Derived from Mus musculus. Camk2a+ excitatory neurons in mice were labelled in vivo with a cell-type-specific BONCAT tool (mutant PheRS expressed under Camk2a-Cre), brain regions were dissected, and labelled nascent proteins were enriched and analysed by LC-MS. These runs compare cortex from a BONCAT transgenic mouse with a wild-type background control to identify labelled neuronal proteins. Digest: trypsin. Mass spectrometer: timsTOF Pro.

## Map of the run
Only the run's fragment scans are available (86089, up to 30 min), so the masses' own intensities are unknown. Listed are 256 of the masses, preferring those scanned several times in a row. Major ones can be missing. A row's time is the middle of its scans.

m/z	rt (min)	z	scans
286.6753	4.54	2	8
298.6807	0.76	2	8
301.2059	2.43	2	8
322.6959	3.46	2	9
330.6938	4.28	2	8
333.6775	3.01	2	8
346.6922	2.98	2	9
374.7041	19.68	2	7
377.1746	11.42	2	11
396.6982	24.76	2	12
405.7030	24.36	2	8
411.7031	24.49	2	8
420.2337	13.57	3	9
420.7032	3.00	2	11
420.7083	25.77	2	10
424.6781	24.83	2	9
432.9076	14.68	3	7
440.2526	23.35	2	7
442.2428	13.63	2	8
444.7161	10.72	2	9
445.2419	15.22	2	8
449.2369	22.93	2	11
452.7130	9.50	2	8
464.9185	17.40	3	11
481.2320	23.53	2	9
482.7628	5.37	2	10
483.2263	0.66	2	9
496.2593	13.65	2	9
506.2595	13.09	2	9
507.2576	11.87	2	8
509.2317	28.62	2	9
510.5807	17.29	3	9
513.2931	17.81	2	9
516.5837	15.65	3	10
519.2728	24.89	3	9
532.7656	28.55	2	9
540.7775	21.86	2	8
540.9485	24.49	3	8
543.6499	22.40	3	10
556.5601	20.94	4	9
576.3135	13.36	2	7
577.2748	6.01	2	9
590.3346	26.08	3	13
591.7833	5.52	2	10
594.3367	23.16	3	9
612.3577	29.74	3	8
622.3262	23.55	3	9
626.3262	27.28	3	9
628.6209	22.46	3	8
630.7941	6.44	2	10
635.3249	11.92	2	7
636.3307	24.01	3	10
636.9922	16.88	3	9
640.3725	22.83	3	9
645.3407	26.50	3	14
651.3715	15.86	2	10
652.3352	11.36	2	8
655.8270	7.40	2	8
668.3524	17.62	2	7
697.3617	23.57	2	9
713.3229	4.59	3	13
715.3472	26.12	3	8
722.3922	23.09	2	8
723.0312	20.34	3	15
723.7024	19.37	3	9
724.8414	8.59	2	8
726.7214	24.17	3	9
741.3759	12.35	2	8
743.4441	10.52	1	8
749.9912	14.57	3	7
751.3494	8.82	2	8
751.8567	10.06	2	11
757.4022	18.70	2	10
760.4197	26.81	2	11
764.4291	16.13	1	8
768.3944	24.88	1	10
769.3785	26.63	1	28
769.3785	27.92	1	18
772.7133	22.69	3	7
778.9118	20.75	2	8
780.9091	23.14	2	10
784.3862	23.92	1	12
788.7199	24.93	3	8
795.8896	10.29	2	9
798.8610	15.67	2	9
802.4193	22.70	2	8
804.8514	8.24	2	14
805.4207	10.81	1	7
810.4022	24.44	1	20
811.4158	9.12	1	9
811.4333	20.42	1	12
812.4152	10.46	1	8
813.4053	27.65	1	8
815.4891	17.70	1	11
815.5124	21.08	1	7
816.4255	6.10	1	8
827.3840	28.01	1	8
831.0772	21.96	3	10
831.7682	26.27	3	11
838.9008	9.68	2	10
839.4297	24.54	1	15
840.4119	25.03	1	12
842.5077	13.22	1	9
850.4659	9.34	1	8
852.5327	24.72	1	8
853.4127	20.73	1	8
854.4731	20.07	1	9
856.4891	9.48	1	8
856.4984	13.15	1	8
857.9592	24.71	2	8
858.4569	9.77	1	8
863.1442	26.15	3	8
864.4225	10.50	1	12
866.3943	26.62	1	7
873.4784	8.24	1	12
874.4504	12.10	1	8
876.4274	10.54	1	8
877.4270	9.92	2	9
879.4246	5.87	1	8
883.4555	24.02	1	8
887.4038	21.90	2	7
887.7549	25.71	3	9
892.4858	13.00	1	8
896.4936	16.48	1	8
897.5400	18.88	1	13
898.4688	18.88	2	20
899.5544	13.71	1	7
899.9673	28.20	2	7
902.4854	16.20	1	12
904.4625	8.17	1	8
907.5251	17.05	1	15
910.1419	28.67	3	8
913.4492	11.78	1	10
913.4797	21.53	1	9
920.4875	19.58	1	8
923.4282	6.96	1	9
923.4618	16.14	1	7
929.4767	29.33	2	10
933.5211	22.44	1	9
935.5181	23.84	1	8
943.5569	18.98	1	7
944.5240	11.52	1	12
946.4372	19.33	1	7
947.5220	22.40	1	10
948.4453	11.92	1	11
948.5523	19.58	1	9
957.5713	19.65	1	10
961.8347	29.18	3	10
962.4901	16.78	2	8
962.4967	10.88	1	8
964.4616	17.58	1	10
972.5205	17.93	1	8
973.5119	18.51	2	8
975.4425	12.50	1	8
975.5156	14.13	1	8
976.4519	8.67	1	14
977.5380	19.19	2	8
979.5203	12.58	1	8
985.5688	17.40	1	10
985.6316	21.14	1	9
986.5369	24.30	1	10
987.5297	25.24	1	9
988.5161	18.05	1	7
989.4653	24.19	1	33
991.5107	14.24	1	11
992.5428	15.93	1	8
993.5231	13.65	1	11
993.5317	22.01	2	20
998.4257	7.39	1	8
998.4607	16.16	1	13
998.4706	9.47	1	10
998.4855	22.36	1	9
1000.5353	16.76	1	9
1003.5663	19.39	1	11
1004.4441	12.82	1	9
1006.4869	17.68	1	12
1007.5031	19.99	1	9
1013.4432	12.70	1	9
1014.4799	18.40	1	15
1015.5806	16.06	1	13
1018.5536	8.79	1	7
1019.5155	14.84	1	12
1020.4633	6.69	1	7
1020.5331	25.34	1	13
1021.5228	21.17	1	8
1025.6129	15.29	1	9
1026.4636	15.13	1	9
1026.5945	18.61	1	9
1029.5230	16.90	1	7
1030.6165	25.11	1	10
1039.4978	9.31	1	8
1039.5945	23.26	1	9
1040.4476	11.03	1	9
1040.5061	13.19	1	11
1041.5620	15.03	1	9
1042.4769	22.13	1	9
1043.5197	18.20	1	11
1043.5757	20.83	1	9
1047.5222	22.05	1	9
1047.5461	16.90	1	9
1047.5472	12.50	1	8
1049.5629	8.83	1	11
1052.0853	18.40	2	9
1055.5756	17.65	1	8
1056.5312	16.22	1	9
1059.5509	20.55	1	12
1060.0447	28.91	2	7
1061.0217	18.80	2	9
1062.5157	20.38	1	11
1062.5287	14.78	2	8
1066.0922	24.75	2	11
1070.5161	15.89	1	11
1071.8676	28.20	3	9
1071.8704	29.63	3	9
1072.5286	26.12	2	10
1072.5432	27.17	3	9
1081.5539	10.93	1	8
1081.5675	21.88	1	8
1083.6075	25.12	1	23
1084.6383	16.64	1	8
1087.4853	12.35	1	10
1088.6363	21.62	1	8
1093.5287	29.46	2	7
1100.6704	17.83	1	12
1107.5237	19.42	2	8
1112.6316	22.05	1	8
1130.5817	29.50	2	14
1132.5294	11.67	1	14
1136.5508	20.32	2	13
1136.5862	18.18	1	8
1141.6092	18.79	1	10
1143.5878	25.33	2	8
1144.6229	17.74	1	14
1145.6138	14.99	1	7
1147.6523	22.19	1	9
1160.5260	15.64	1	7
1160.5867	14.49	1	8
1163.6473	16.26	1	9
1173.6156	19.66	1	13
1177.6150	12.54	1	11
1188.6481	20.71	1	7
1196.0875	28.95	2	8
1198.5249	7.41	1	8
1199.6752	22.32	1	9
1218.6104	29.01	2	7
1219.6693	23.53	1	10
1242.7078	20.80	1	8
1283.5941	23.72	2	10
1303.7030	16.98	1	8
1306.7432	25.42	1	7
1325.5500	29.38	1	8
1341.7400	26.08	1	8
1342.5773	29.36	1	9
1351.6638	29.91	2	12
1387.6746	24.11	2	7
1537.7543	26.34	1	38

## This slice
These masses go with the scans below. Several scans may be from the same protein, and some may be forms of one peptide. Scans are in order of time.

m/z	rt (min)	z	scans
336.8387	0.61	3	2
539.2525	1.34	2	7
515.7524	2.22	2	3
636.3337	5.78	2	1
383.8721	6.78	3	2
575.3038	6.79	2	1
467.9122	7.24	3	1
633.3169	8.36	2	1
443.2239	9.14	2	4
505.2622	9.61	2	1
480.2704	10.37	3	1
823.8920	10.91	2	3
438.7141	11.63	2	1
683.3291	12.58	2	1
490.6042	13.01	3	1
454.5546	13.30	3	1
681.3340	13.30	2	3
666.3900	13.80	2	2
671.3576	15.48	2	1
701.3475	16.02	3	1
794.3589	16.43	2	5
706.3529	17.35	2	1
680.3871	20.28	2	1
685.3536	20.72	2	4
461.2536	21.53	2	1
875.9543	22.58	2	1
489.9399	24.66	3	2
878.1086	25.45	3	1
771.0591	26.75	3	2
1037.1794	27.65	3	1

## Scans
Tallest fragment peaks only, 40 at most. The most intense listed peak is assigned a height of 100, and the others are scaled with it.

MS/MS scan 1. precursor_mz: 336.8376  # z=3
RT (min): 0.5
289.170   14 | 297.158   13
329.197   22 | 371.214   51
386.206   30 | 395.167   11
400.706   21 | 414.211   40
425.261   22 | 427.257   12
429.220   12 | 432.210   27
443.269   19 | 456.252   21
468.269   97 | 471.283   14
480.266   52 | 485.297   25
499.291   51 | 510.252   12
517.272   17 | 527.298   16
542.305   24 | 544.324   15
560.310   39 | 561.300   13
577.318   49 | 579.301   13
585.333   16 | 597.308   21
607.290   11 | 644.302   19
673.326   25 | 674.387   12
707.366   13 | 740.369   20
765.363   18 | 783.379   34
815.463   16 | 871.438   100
Proposed sequence: HAGEEPGRR
Probability correct: 99%
Explained peaks:
871.438	y(8)
468.269	y(4)-17
371.214	y(3)-17
783.379	y(7)-17
485.297	y(4)
400.706	y(7)(2+)
597.308	y(5)-17
395.167	b(4)

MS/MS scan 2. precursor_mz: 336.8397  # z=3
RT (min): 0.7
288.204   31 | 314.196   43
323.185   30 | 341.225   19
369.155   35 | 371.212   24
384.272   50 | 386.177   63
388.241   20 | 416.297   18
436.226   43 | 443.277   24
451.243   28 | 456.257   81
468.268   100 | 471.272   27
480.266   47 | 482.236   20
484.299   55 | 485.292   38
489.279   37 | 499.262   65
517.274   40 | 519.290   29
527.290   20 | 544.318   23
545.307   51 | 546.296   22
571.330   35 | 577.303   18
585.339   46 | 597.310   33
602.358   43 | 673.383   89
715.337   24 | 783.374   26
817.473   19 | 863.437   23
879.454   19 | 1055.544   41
Proposed sequence: HAGEEPGRR
Probability correct: 90%
Explained peaks:
468.268	y(4)-17
314.196	y(2)-17
436.226	y(8)(2+)
485.292	y(4)
597.310	y(5)-17
783.374	y(7)-17
371.212	y(3)-17
388.241	y(3)

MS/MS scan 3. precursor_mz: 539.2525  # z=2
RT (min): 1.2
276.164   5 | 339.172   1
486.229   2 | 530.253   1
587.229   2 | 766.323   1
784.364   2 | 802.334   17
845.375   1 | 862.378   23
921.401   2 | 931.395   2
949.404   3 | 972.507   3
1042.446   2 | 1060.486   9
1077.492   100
Proposed sequence: KSPSEGTDEK
Probability correct: 90%
Explained peaks:
862.378	y(8)
949.404	y(9)
931.395	b(9)
530.253	parent-18(2+)

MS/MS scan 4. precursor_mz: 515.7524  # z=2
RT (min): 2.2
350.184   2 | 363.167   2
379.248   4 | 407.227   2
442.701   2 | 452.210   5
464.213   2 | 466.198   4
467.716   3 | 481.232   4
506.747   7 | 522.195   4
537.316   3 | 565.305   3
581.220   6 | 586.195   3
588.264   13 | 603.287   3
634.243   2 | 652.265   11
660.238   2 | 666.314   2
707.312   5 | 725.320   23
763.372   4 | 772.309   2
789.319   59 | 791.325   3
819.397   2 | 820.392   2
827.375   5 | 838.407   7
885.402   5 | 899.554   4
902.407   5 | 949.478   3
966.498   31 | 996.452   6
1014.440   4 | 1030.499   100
Proposed sequence: KIHADM(ox)DGK
Probability correct: 99%
Explained peaks:
1030.499	parent
789.319	y(7)
725.320	y(7)-64
588.264	y(6)-64
652.265	y(6)
506.747	parent-18(2+)
838.407	y(8)-64
581.220	y(5)
902.407	y(8)
827.375	b(7)
763.372	b(7)-64
466.198	y(4)
379.248	b(3)
565.305	b(5)
537.316	a(5)
442.701	b(8)(2+)
634.243	y(6)-18
820.392	b(8)-64

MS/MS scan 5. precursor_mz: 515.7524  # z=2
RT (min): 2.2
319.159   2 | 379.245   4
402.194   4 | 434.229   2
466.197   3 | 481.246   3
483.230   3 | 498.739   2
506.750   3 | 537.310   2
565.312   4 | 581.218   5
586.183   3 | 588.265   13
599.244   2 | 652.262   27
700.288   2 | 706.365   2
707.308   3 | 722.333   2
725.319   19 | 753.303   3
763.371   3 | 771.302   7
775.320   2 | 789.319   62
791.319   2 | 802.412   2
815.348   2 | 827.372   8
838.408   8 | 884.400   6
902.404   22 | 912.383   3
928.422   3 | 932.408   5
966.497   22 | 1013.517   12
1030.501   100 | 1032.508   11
The same precursor as scan 4 and at about the same time. Recurring here: that scan's b(3), b(5), b(7), y(4), y(5), y(6), y(7) and y(8).
Proposed sequence: KIHADM(ox)DGK
Probability correct: 99%
Explained peaks:
1030.501	parent
789.319	y(7)
652.262	y(6)
902.404	y(8)
725.319	y(7)-64
588.265	y(6)-64
827.372	b(7)
838.408	y(8)-64
771.302	y(7)-18
884.400	b(8)
581.218	y(5)
565.312	b(5)
379.245	b(3)
466.197	y(4)
506.750	parent-18(2+)
763.371	b(7)-64
319.159	y(3)

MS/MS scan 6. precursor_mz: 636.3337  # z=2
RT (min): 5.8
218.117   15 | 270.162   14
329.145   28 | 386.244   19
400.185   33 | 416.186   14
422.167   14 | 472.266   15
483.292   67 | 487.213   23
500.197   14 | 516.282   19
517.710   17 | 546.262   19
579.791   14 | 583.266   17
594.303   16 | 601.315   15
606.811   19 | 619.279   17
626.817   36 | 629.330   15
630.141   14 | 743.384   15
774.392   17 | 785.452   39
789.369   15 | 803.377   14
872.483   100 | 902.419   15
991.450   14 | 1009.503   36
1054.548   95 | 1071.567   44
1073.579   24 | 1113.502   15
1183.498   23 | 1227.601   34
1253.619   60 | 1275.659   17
Proposed sequence: AEQASSSKPPAAK
Probability correct: 99%
Explained peaks:
872.483	y(9)
1054.548	y(11)-17
483.292	y(5)
1071.567	y(11)
785.452	y(8)
400.185	b(4)
329.145	b(3)
487.213	b(5)
386.244	y(4)
472.266	y(10)(2+)
789.369	b(8)

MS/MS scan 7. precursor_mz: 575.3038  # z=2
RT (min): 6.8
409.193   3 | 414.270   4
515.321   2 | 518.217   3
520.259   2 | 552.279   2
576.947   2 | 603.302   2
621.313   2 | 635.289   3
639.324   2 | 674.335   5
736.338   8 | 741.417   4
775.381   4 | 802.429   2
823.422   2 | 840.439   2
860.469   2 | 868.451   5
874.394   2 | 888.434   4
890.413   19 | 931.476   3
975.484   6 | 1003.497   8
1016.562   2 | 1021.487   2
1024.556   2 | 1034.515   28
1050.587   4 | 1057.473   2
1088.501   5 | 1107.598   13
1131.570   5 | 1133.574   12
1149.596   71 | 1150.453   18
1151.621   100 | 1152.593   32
Proposed sequence: DHRPETPGIK
Probability correct: 90%
Explained peaks:
1149.596	parent
890.413	b(8)
736.338	b(6)
1003.497	b(9)
741.417	y(7)
414.270	y(4)
635.289	b(5)
409.193	b(3)
515.321	y(5)
1016.562	y(9)-18

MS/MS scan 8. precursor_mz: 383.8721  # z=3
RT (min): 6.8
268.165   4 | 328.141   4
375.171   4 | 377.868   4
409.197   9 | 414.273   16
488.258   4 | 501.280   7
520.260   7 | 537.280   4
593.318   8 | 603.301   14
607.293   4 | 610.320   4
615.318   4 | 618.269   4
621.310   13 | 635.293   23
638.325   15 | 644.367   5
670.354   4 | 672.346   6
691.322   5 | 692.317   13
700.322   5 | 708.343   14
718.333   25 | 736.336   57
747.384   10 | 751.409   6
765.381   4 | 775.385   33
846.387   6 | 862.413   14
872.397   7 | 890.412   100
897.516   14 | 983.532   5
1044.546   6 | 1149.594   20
Same neutral mass as scan 7, at another charge and at about the same time. The peaks in common include that scan's b(3), b(5), b(6), b(8) and y(4).
Proposed sequence: DHRPETPGIK
Probability correct: 99%
Explained peaks:
890.412	b(8)
736.336	b(6)
718.333	b(6)-18
635.293	b(5)
414.273	y(4)
708.343	a(6)
897.516	y(8)
409.197	b(3)
872.397	b(8)-18
644.367	y(6)
268.165	int PGI
618.269	b(5)-17
377.868	parent-18(3+)
607.293	a(5)

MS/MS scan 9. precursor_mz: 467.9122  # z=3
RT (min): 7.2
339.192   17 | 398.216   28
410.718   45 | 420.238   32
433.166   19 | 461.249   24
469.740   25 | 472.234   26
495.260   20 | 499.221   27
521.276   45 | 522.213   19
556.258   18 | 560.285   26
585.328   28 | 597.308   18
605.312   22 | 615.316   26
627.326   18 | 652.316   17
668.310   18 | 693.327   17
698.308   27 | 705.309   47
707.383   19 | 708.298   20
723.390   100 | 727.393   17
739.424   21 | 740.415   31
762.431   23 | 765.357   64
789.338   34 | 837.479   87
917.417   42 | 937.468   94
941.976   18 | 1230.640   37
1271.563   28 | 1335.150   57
Proposed sequence: not identified

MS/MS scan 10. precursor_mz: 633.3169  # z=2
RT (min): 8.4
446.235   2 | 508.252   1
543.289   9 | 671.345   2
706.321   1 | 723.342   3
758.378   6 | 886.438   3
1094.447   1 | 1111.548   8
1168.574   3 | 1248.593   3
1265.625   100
Proposed sequence: PGPQQSQPPSSR
Probability correct: 99%
Explained peaks:
1265.625	parent
543.289	y(5)
1111.548	y(10)
758.378	y(7)
886.438	y(8)
1168.574	y(11)
723.342	b(7)
671.345	y(6)
446.235	y(4)
706.321	b(7)-17
508.252	b(5)

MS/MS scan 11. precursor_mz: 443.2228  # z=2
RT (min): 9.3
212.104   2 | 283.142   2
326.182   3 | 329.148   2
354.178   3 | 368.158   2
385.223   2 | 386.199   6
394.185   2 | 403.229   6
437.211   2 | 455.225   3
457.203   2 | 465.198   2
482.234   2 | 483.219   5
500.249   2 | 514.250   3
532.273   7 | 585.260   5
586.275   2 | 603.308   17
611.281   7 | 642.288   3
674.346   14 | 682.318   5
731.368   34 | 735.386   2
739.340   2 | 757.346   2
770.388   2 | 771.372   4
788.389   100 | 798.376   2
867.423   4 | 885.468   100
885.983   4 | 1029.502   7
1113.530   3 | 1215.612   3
Proposed sequence: PGGAAEQAGK
Probability correct: 99%
Explained peaks:
788.389	y(9)
731.368	y(8)
603.308	y(6)
674.346	y(7)
611.281	b(7)
532.273	y(5)
386.199	y(4)-17
403.229	y(4)
483.219	b(6)
682.318	b(8)
771.372	y(9)-17
354.178	b(5)
326.182	a(5)
455.225	a(6)
283.142	b(4)
329.148	int AEQ
586.275	y(6)-17
739.340	b(9)
770.388	y(9)-18
385.223	y(4)-18
212.104	b(3)

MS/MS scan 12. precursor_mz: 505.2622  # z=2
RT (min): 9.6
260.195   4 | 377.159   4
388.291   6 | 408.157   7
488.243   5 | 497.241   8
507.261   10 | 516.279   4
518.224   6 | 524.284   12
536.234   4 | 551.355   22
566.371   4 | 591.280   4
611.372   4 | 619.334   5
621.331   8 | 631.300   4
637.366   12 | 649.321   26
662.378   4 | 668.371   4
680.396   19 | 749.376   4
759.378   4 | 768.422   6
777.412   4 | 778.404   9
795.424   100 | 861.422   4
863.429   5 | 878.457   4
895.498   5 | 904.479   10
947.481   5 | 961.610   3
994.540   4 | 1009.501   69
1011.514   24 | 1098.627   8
Proposed sequence: DVDEYKLK
Probability correct: 99%
Explained peaks:
795.424	y(6)
551.355	y(4)
680.396	y(5)
778.404	y(6)-17
388.291	y(3)
777.412	y(6)-18
536.234	int DEYK
260.195	y(2)

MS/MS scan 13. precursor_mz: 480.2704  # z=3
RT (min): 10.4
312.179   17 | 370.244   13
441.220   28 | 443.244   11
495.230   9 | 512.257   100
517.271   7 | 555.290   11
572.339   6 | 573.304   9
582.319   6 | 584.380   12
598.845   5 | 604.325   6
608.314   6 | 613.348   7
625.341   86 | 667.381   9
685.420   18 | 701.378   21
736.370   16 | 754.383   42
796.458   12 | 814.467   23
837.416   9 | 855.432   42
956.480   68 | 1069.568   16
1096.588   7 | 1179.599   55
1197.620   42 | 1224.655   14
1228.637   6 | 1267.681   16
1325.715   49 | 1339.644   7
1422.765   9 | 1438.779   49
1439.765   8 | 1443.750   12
Proposed sequence: LKQITTELAEHR
Probability correct: 99%
Explained peaks:
512.257	y(4)
625.341	y(5)
956.480	y(8)
1325.715	y(11)
1197.620	y(10)
855.432	y(7)
754.383	y(6)
441.220	y(3)
814.467	b(7)
685.420	b(6)
312.179	y(2)
736.370	y(6)-18
1069.568	y(9)
370.244	b(3)
796.458	b(7)-18
584.380	b(5)
837.416	y(7)-18
495.230	y(4)-17
608.314	y(5)-17

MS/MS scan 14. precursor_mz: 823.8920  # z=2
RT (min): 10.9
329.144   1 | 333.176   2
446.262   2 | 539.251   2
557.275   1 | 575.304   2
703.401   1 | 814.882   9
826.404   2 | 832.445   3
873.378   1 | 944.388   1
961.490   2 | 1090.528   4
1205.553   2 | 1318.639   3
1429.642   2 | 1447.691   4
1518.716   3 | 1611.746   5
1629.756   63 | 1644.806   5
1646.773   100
Proposed sequence: QAELDEEEKEIDAK
Probability correct: 99%
Explained peaks:
1646.773	parent
814.882	parent-18(2+)
1090.528	y(9)
1447.691	y(12)
1318.639	y(11)
832.445	y(7)
1518.716	y(13)
1205.553	y(10)
1429.642	b(12)
446.262	y(4)
575.304	y(5)
539.251	b(5)-18
333.176	y(3)
961.490	y(8)
703.401	y(6)
329.144	b(3)
944.388	b(8)

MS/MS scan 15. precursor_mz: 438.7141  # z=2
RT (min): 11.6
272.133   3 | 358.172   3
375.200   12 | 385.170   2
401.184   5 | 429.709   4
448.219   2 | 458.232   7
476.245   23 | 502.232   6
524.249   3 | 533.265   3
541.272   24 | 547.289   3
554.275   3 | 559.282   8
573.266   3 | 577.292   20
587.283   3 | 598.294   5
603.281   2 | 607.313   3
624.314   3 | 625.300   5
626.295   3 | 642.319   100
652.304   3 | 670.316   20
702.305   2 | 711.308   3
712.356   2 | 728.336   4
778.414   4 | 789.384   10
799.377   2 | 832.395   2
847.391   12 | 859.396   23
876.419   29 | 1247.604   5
Proposed sequence: ERDTAER
Probability correct: 95%
Explained peaks:
876.419	parent
476.245	y(4)
375.200	y(3)
458.232	y(4)-18
502.232	b(4)
401.184	b(3)
429.709	parent-18(2+)
573.266	b(5)
358.172	y(3)-17
702.305	b(6)

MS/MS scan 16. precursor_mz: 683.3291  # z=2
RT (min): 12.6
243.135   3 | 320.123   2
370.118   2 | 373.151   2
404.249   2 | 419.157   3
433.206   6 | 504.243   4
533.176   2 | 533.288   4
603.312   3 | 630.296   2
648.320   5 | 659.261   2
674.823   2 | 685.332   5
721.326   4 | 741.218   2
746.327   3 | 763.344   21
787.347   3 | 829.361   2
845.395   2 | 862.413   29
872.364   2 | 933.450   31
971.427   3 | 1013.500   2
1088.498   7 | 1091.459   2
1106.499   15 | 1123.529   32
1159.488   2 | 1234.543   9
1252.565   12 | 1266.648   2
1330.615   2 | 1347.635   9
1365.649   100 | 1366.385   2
Proposed sequence: LEW(kyn)AVDDEEKK
Probability correct: 90%
Explained peaks:
1365.649	parent
1123.529	y(9)
933.450	y(8)
862.413	y(7)
763.344	y(6)
1106.499	y(9)-17
1252.565	y(10)
1234.543	y(10)-18
433.206	b(3)
648.320	y(5)
504.243	b(4)
533.288	y(4)
243.135	b(2)
603.312	b(5)
746.327	y(6)-17
320.123	int EW(kyn)
1091.459	b(9)
845.395	y(7)-17
404.249	y(3)
674.823	parent-17(2+)

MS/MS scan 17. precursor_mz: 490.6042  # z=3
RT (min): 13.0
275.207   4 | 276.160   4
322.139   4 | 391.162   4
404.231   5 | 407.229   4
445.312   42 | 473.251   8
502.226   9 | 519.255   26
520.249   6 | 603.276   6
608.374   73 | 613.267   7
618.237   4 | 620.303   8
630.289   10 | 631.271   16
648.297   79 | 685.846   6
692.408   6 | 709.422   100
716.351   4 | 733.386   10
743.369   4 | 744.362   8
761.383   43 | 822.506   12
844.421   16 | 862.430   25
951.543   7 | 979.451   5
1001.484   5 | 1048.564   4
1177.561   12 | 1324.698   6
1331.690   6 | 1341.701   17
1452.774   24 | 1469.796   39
Proposed sequence: KFQDEITYGLKK
Probability correct: 99%
Explained peaks:
709.422	y(6)
648.297	b(5)
608.374	y(5)
761.383	b(6)
445.312	y(4)
1469.796	parent
519.255	b(4)
862.430	b(7)
1341.701	y(11)
844.421	b(7)-18
631.271	b(5)-17
822.506	y(7)
733.386	a(6)
630.289	b(5)-18
502.226	b(4)-17
620.303	a(5)
951.543	y(8)
404.231	b(3)
1048.564	y(9)-18
391.162	int FQD
275.207	y(2)
322.139	int TYG
743.369	b(6)-18

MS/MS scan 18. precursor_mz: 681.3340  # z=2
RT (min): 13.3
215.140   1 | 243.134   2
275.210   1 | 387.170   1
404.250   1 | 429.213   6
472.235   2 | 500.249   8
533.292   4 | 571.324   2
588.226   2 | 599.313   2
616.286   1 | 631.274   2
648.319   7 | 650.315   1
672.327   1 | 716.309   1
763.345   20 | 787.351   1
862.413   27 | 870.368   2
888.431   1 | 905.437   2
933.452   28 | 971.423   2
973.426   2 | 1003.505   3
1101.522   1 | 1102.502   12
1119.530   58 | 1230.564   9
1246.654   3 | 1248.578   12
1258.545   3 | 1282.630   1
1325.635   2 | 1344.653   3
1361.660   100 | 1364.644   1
Against scan 16, this peptide measures about 3.99 Da lighter. Shared peaks include that scan's b(2), y(3), y(4), y(5), y(6), y(7) and y(8). Shifted by that mass: that scan's b(3) to 429.213, b(4) to 500.249, b(5) to 599.313, y(9) to 1119.530, y(10) to 1248.578.
Proposed sequence: LEWAVDDEEKK
Probability correct: 99%
Explained peaks:
1361.660	parent
1119.530	y(9)
933.452	y(8)
862.413	y(7)
763.345	y(6)
1248.578	y(10)
1102.502	y(9)-17
1230.564	y(10)-18
500.249	b(4)
648.319	y(5)
429.213	b(3)
533.292	y(4)
599.313	b(5)
243.134	b(2)
571.324	a(5)
275.210	y(2)
1101.522	y(9)-18
404.250	y(3)
215.140	a(2)
672.327	parent-18(2+)

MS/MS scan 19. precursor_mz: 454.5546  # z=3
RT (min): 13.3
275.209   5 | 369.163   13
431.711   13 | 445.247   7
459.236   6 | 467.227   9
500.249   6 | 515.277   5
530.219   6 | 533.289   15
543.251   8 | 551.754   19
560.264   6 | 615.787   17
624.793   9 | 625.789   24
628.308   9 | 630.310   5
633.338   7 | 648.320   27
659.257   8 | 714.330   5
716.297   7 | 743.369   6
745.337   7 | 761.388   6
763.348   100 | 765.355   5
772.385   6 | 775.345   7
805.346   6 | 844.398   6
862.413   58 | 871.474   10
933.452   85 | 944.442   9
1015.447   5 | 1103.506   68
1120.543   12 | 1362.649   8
Same neutral mass as scan 18, at another charge and at about the same time. The peaks in common include scan 18's b(4), y(2), y(4), y(5), y(6), y(7) and y(8).
Proposed sequence: LEWAVDDEEKK
Probability correct: 99%
Explained peaks:
763.348	y(6)
933.452	y(8)
862.413	y(7)
648.320	y(5)
551.754	y(9)-17(2+)
615.787	y(10)-18(2+)
533.289	y(4)
431.711	y(7)(2+)
624.793	y(10)(2+)
467.227	y(8)(2+)
745.337	y(6)-18
500.249	b(4)
844.398	y(7)-18
560.264	y(9)(2+)
630.310	y(5)-18
275.209	y(2)
515.277	y(4)-18

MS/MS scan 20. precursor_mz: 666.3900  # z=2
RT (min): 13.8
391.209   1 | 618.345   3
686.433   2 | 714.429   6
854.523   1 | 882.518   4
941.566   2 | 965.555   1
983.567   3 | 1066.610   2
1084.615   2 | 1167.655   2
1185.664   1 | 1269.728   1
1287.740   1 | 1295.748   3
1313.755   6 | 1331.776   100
Proposed sequence: FSRPLLPATTTK
Probability correct: 99%
Explained peaks:
1331.776	parent
714.429	b(6)
882.518	b(8)
983.567	b(9)
618.345	y(6)
1066.610	b(10)-18
941.566	y(9)
1084.615	b(10)
1167.655	b(11)-18
686.433	a(6)
1185.664	b(11)
965.555	b(9)-18
854.523	a(8)
391.209	b(3)

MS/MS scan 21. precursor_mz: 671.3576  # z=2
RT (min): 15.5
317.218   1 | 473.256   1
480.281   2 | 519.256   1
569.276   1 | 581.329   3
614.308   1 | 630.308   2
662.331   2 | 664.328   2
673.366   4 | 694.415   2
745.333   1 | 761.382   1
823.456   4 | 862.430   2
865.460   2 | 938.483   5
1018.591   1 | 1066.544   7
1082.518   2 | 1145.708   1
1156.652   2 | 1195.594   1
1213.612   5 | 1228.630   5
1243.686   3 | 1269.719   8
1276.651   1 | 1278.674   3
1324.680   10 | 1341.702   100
Relative to scan 17, the neutral mass is about 128.09 Da lighter. The peaks in common include that scan's b(4), b(6) and b(7). Shifted by that mass: scan 17's y(4) to 317.218 (y(3) here), y(5) to 480.281 (y(4) here), y(6) to 581.329 (y(5) here), y(7) to 694.415 (y(6) here), y(8) to 823.456 (y(7) here).
Proposed sequence: KFQDEITYGLK
Probability correct: 99%
Explained peaks:
1341.702	parent
1066.544	y(9)
1213.612	y(10)
938.483	y(8)
823.456	y(7)
581.329	y(5)
1082.518	b(9)
480.281	y(4)
862.430	b(7)
694.415	y(6)
1195.594	b(10)
317.218	y(3)
519.256	b(4)
761.382	b(6)

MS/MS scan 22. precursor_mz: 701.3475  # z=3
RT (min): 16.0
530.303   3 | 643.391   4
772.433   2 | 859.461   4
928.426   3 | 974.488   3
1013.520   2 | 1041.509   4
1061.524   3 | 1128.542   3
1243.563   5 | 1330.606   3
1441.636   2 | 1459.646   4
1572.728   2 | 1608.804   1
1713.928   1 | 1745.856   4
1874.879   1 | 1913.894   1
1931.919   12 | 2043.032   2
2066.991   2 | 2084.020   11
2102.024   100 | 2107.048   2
Proposed sequence: GLGEHRDYLSDSELNQLR
Probability correct: 99%
Explained peaks:
2102.024	parent
1931.919	y(16)
1243.563	b(11)
1041.509	b(9)
1745.856	y(14)
1459.646	b(13)
643.391	y(5)
859.461	y(7)
928.426	b(8)
1061.524	y(9)
1330.606	b(12)
530.303	y(4)
974.488	y(8)
1128.542	b(10)
772.433	y(6)
1013.520	a(9)
1572.728	b(14)
1441.636	b(13)-18
1608.804	y(13)
1874.879	y(15)
1913.894	y(16)-18

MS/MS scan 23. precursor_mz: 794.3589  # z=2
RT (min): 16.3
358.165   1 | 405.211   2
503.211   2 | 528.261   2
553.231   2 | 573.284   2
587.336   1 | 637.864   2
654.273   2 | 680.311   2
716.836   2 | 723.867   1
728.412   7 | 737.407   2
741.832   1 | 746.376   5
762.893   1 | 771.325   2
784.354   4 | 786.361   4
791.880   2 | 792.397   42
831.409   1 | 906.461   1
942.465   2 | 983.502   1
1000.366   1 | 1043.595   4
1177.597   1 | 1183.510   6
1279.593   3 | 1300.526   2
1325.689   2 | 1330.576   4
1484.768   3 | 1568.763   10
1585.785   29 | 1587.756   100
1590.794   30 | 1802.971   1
Proposed sequence: EKFPQDYFPEC(cam)K
Probability correct: 90%
Explained peaks:
1183.510	y(9)
1330.576	y(10)
680.311	y(5)
405.211	b(3)

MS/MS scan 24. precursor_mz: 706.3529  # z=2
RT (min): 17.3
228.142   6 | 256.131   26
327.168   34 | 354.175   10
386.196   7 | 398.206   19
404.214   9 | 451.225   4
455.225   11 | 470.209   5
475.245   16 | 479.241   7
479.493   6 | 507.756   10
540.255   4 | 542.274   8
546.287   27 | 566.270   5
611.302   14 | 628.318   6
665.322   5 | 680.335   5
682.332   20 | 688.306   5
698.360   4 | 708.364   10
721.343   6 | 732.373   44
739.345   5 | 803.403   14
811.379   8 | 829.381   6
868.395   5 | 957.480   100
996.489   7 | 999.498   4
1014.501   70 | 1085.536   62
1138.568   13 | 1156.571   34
Proposed sequence: (ac)-AAAAAGPGAWAAQEK
Probability correct: 99%
Explained peaks:
957.480	y(9)
1014.501	y(10)
1085.536	y(11)
732.373	y(6)
1156.571	y(12)
327.168	b(4)
546.287	y(5)
256.131	b(3)
398.206	b(5)
475.245	y(4)
803.403	y(7)
1138.568	y(12)-18
455.225	b(6)
507.756	y(10)(2+)
404.214	y(3)
386.196	y(3)-18
996.489	y(10)-18
479.241	y(9)(2+)
680.335	b(9)

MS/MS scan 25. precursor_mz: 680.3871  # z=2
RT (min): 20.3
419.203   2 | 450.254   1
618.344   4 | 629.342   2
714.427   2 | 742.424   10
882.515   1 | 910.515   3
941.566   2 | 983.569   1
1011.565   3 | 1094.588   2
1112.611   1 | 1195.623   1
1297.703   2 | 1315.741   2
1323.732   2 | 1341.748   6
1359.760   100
Against scan 20, the neutral mass is about 27.99 Da heavier. Recurring here: scan 20's y(6) and y(9). Moved by the same mass: that scan's b(3) to 419.203, b(6) to 742.424, b(8) to 910.515, b(9) to 1011.565, b(10) to 1112.611.
Proposed sequence: (fo)-FSRPLLPATTTK
Probability correct: 70%
Also possible: FS(fo)RPLLPATTTK [10%]
Localization is not certain.
Explained peaks, assuming the first:
1359.760	parent
742.424	b(6)
618.344	y(6)
910.515	b(8)
1011.565	b(9)
714.427	a(6)
629.342	b(5)
941.566	y(9)
1094.588	b(10)-18
419.203	b(3)
1112.611	b(10)
882.515	a(8)
450.254	y(4)
983.569	a(9)

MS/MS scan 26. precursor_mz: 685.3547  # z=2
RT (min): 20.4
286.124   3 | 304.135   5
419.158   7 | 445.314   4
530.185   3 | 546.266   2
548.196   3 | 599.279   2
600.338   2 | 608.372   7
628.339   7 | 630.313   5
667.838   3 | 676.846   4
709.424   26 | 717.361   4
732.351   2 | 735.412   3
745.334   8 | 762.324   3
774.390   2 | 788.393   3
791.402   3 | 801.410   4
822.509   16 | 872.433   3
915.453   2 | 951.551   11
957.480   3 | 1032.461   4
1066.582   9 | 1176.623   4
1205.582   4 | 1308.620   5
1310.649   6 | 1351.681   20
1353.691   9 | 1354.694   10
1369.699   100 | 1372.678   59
Relative to scan 17, this peptide measures about 100.10 Da lighter. The peaks in common include that scan's y(4), y(5), y(6), y(7) and y(8). Shifted by that mass: that scan's b(3) to 304.135 (b(2) here), b(4) to 419.158 (b(3) here), b(5) to 548.196 (b(4) here), b(7) to 762.324 (b(6) here).
Proposed sequence: (fo)-FQDEITYGLKK
Probability correct: 85%
Explained peaks:
1369.699	parent
709.424	y(6)
822.509	y(7)
951.551	y(8)
1066.582	y(9)
608.372	y(5)
419.158	b(3)
304.135	b(2)
445.314	y(4)
676.846	parent-17(2+)
1205.582	b(10)-18
1176.623	y(10)-18
762.324	b(6)
530.185	b(4)-18
548.196	b(4)
286.124	b(2)-18

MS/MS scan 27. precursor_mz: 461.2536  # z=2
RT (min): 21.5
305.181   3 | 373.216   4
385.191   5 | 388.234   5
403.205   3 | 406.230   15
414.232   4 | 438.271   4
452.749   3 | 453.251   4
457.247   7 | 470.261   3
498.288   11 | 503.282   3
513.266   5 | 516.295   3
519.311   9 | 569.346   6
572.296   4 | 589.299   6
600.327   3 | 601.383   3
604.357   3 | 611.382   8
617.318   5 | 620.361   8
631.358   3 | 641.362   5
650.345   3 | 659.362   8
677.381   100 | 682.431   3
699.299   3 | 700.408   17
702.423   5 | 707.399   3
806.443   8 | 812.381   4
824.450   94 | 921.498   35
Proposed sequence: PFGTITSAK
Probability correct: 99%
Explained peaks:
677.381	y(7)
824.450	y(8)
921.498	parent
406.230	y(4)
519.311	y(5)
659.362	y(7)-18
806.443	y(8)-18
620.361	y(6)
385.191	b(4)-18
617.318	b(6)
452.749	parent-17(2+)
305.181	y(3)

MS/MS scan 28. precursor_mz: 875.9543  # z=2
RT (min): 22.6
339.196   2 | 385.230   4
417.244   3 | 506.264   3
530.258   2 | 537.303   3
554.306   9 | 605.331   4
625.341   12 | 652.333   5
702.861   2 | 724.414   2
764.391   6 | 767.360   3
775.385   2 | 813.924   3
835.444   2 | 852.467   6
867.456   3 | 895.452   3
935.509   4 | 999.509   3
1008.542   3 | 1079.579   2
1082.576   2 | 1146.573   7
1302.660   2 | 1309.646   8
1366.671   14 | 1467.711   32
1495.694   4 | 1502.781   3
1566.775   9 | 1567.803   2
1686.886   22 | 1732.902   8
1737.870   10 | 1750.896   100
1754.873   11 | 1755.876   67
Proposed sequence: ALVTGYFM(ox)QVAHLER
Probability correct: 99%
Explained peaks:
1750.896	parent
1467.711	y(12)
1366.671	y(11)
625.341	y(5)
1566.775	y(13)
554.306	y(4)
1309.646	y(10)
1146.573	y(9)
852.467	y(7)
935.509	y(8)-64
605.331	b(6)
999.509	y(8)
417.244	y(3)
1502.781	y(13)-64
1082.576	y(9)-64
724.414	y(6)
1302.660	y(11)-64
775.385	y(13)-17(2+)
835.444	y(7)-17

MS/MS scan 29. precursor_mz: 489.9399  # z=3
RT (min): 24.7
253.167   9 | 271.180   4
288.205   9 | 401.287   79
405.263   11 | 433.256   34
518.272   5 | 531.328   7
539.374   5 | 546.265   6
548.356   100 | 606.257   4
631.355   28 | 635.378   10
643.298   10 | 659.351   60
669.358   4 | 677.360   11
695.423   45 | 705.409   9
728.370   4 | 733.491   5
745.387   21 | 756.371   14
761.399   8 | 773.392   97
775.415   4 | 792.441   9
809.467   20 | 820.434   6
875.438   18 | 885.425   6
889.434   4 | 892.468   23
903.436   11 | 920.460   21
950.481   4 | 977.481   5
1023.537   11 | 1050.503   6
Proposed sequence: IRYPENFFLLR
Probability correct: 99%
Explained peaks:
548.356	y(4)
773.392	b(6)
401.287	y(3)
659.351	b(5)
695.423	y(5)
433.256	b(3)
631.355	a(5)
892.468	a(7)
920.460	b(7)
809.467	y(6)
756.371	b(6)-17
405.263	a(3)
903.436	b(7)-17
253.167	b(2)-17
288.205	y(2)
792.441	y(6)-17
531.328	y(4)-17
1050.503	b(8)-17
546.265	int RYPE
669.358	y(10)-17(2+)
271.180	y(2)-17

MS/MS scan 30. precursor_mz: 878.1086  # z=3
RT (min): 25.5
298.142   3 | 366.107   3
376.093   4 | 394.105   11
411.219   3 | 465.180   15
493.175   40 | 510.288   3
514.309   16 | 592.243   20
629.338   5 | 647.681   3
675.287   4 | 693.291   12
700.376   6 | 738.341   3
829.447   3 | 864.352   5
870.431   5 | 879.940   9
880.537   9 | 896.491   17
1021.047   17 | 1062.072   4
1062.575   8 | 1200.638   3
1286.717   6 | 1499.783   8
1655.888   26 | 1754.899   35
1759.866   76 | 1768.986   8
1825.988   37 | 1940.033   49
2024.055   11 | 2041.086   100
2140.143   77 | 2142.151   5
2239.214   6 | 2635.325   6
Proposed sequence: C(pyrocam)SYVVTNGLGVNVFKDPVADPNKR
Probability correct: 70%
Explained peaks:
2041.086	y(19)
2140.143	y(20)
1940.033	y(18)
493.175	b(4)
1825.988	y(17)
1655.888	y(15)
592.243	b(5)
896.491	y(8)
1021.047	y(19)(2+)
514.309	y(4)
465.180	a(4)
693.291	b(6)
394.105	b(3)
2024.055	y(19)-17
1768.986	y(16)
1499.783	y(13)
1062.575	y(20)-17(2+) 13C
2239.214	y(21)
700.376	y(6)
864.352	b(8)
629.338	y(5)
675.287	b(6)-18
1062.072	y(20)-17(2+)
376.093	b(3)-18
366.107	a(3)

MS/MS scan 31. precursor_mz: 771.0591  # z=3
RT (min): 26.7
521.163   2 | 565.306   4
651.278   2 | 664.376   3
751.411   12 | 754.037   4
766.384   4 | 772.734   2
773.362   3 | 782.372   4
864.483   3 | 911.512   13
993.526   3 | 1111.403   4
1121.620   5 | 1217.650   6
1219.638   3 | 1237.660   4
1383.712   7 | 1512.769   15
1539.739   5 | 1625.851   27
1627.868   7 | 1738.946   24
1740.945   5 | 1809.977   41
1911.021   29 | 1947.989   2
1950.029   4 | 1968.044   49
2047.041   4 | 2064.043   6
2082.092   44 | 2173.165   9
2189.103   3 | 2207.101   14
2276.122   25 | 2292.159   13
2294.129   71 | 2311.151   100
Proposed sequence: DNNGTALLEFDKELSVFKDR
Probability correct: 99%
Explained peaks:
2311.151	parent
1968.044	y(17)
2082.092	y(18)
1809.977	y(15)
1911.021	y(16)
1625.851	y(13)
1738.946	y(14)
1512.769	y(12)
751.411	y(6)
1383.712	y(11)
2064.043	y(18)-18
1121.620	y(9)
1950.029	y(17)-18
565.306	y(4)
782.372	b(8)-17
664.376	y(5)
993.526	y(8)
1219.638	y(10)-17
864.483	y(7)

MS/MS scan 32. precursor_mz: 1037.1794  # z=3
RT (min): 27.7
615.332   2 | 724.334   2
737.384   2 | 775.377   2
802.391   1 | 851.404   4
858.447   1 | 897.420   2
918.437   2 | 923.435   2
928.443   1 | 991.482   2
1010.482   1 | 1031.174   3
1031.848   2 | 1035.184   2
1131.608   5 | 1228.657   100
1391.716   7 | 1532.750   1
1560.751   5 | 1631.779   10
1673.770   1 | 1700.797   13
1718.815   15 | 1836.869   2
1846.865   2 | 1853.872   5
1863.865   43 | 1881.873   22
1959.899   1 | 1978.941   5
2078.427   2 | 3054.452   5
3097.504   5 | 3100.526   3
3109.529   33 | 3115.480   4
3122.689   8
Proposed sequence: FSPIEEAKDVESDLASYPPPTVSSSLTSR
Probability correct: 90%
Explained peaks:
1228.657	y(12)
1863.865	b(17)-18
3109.529	parent
1881.873	b(17)
1718.815	b(16)
1700.797	b(16)-18
1631.779	b(15)
1391.716	y(13)
1131.608	y(11)
1978.941	b(18)
1560.751	b(14)
851.404	b(16)-17(2+)
1031.174	parent-18(3+)
724.334	b(13)(2+)
737.384	y(7)
1532.750	y(15)-17

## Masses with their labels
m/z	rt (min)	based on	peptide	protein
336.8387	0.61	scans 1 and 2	HAGEEPGRR	Bsn
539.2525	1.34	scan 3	KSPSEGTDEK	Psd3
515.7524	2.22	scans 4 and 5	KIHADM(ox)DGK	Psd3
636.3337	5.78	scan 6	AEQASSSKPPAAK	Bsn
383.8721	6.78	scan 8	DHRPETPGIK	Psd3
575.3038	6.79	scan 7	DHRPETPGIK	Psd3
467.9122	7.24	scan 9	unknown	-
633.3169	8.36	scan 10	PGPQQSQPPSSR	Bsn
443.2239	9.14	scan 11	PGGAAEQAGK	Bsn
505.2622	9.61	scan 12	DVDEYKLK	Psd3
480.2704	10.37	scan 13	LKQITTELAEHR	Psd3
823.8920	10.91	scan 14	QAELDEEEKEIDAK	Bsn (or a close relative)
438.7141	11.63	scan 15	ERDTAER	Bsn
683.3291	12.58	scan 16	LEW(kyn)AVDDEEKK	Psd3
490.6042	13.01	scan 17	KFQDEITYGLKK	Bsn
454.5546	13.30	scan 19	LEWAVDDEEKK	Psd3
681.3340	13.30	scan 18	LEWAVDDEEKK	Psd3
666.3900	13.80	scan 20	FSRPLLPATTTK	Psd3
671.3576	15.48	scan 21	KFQDEITYGLK	Bsn
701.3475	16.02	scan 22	GLGEHRDYLSDSELNQLR	Bsn
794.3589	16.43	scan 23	EKFPQDYFPEC(cam)K	Inpp5a
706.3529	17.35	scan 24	(ac)-AAAAAGPGAWAAQEK	Ccz1
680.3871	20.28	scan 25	(fo)-FSRPLLPATTTK (uncertain)	Psd3, if the peptide is right
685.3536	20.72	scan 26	(fo)-FQDEITYGLKK	Bsn
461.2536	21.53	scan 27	PFGTITSAK	Pabpc1
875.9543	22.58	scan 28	ALVTGYFM(ox)QVAHLER	Dhx15
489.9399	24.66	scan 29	IRYPENFFLLR	Ppp1ca
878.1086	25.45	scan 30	C(pyrocam)SYVVTNGLGVNVFKDPVADPNKR (uncertain)	Nampt, if the peptide is right
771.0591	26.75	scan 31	DNNGTALLEFDKELSVFKDR	Inpp5a
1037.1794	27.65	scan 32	FSPIEEAKDVESDLASYPPPTVSSSLTSR	Bsn

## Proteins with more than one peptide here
- Scans 1, 2, 6, 10, 11, 14, 15, 17, 21, 22, 26 and 32: 11 peptides of Protein bassoon (Bsn, O88737). These scans cover residues 2971-2984, 3013-3030, 3381-3409, 3412-3423, 3479-3485, 3666-3674, 3763-3774, 3854-3866 and 3917-3926 of its 3942 residues. 1 of the peptides could also come from a close relative.
- Scans 3, 4, 5, 7, 8, 12, 13, 16, 18, 19 and 20: 7 peptides of PH and SEC7 domain-containing protein 3 (Psd3, Q2PFD7). These scans cover residues 725-745, 784-792, 904-915, 929-940, 952-959 and 1024-1033 of its 1037 residues. Scan 25 may belong here too.
- Scans 23 and 31: 2 peptides of Inositol polyphosphate-5-phosphatase A (Inpp5a, Q7TNC9). These scans cover residues 149-160 and 296-315 of its 412 residues.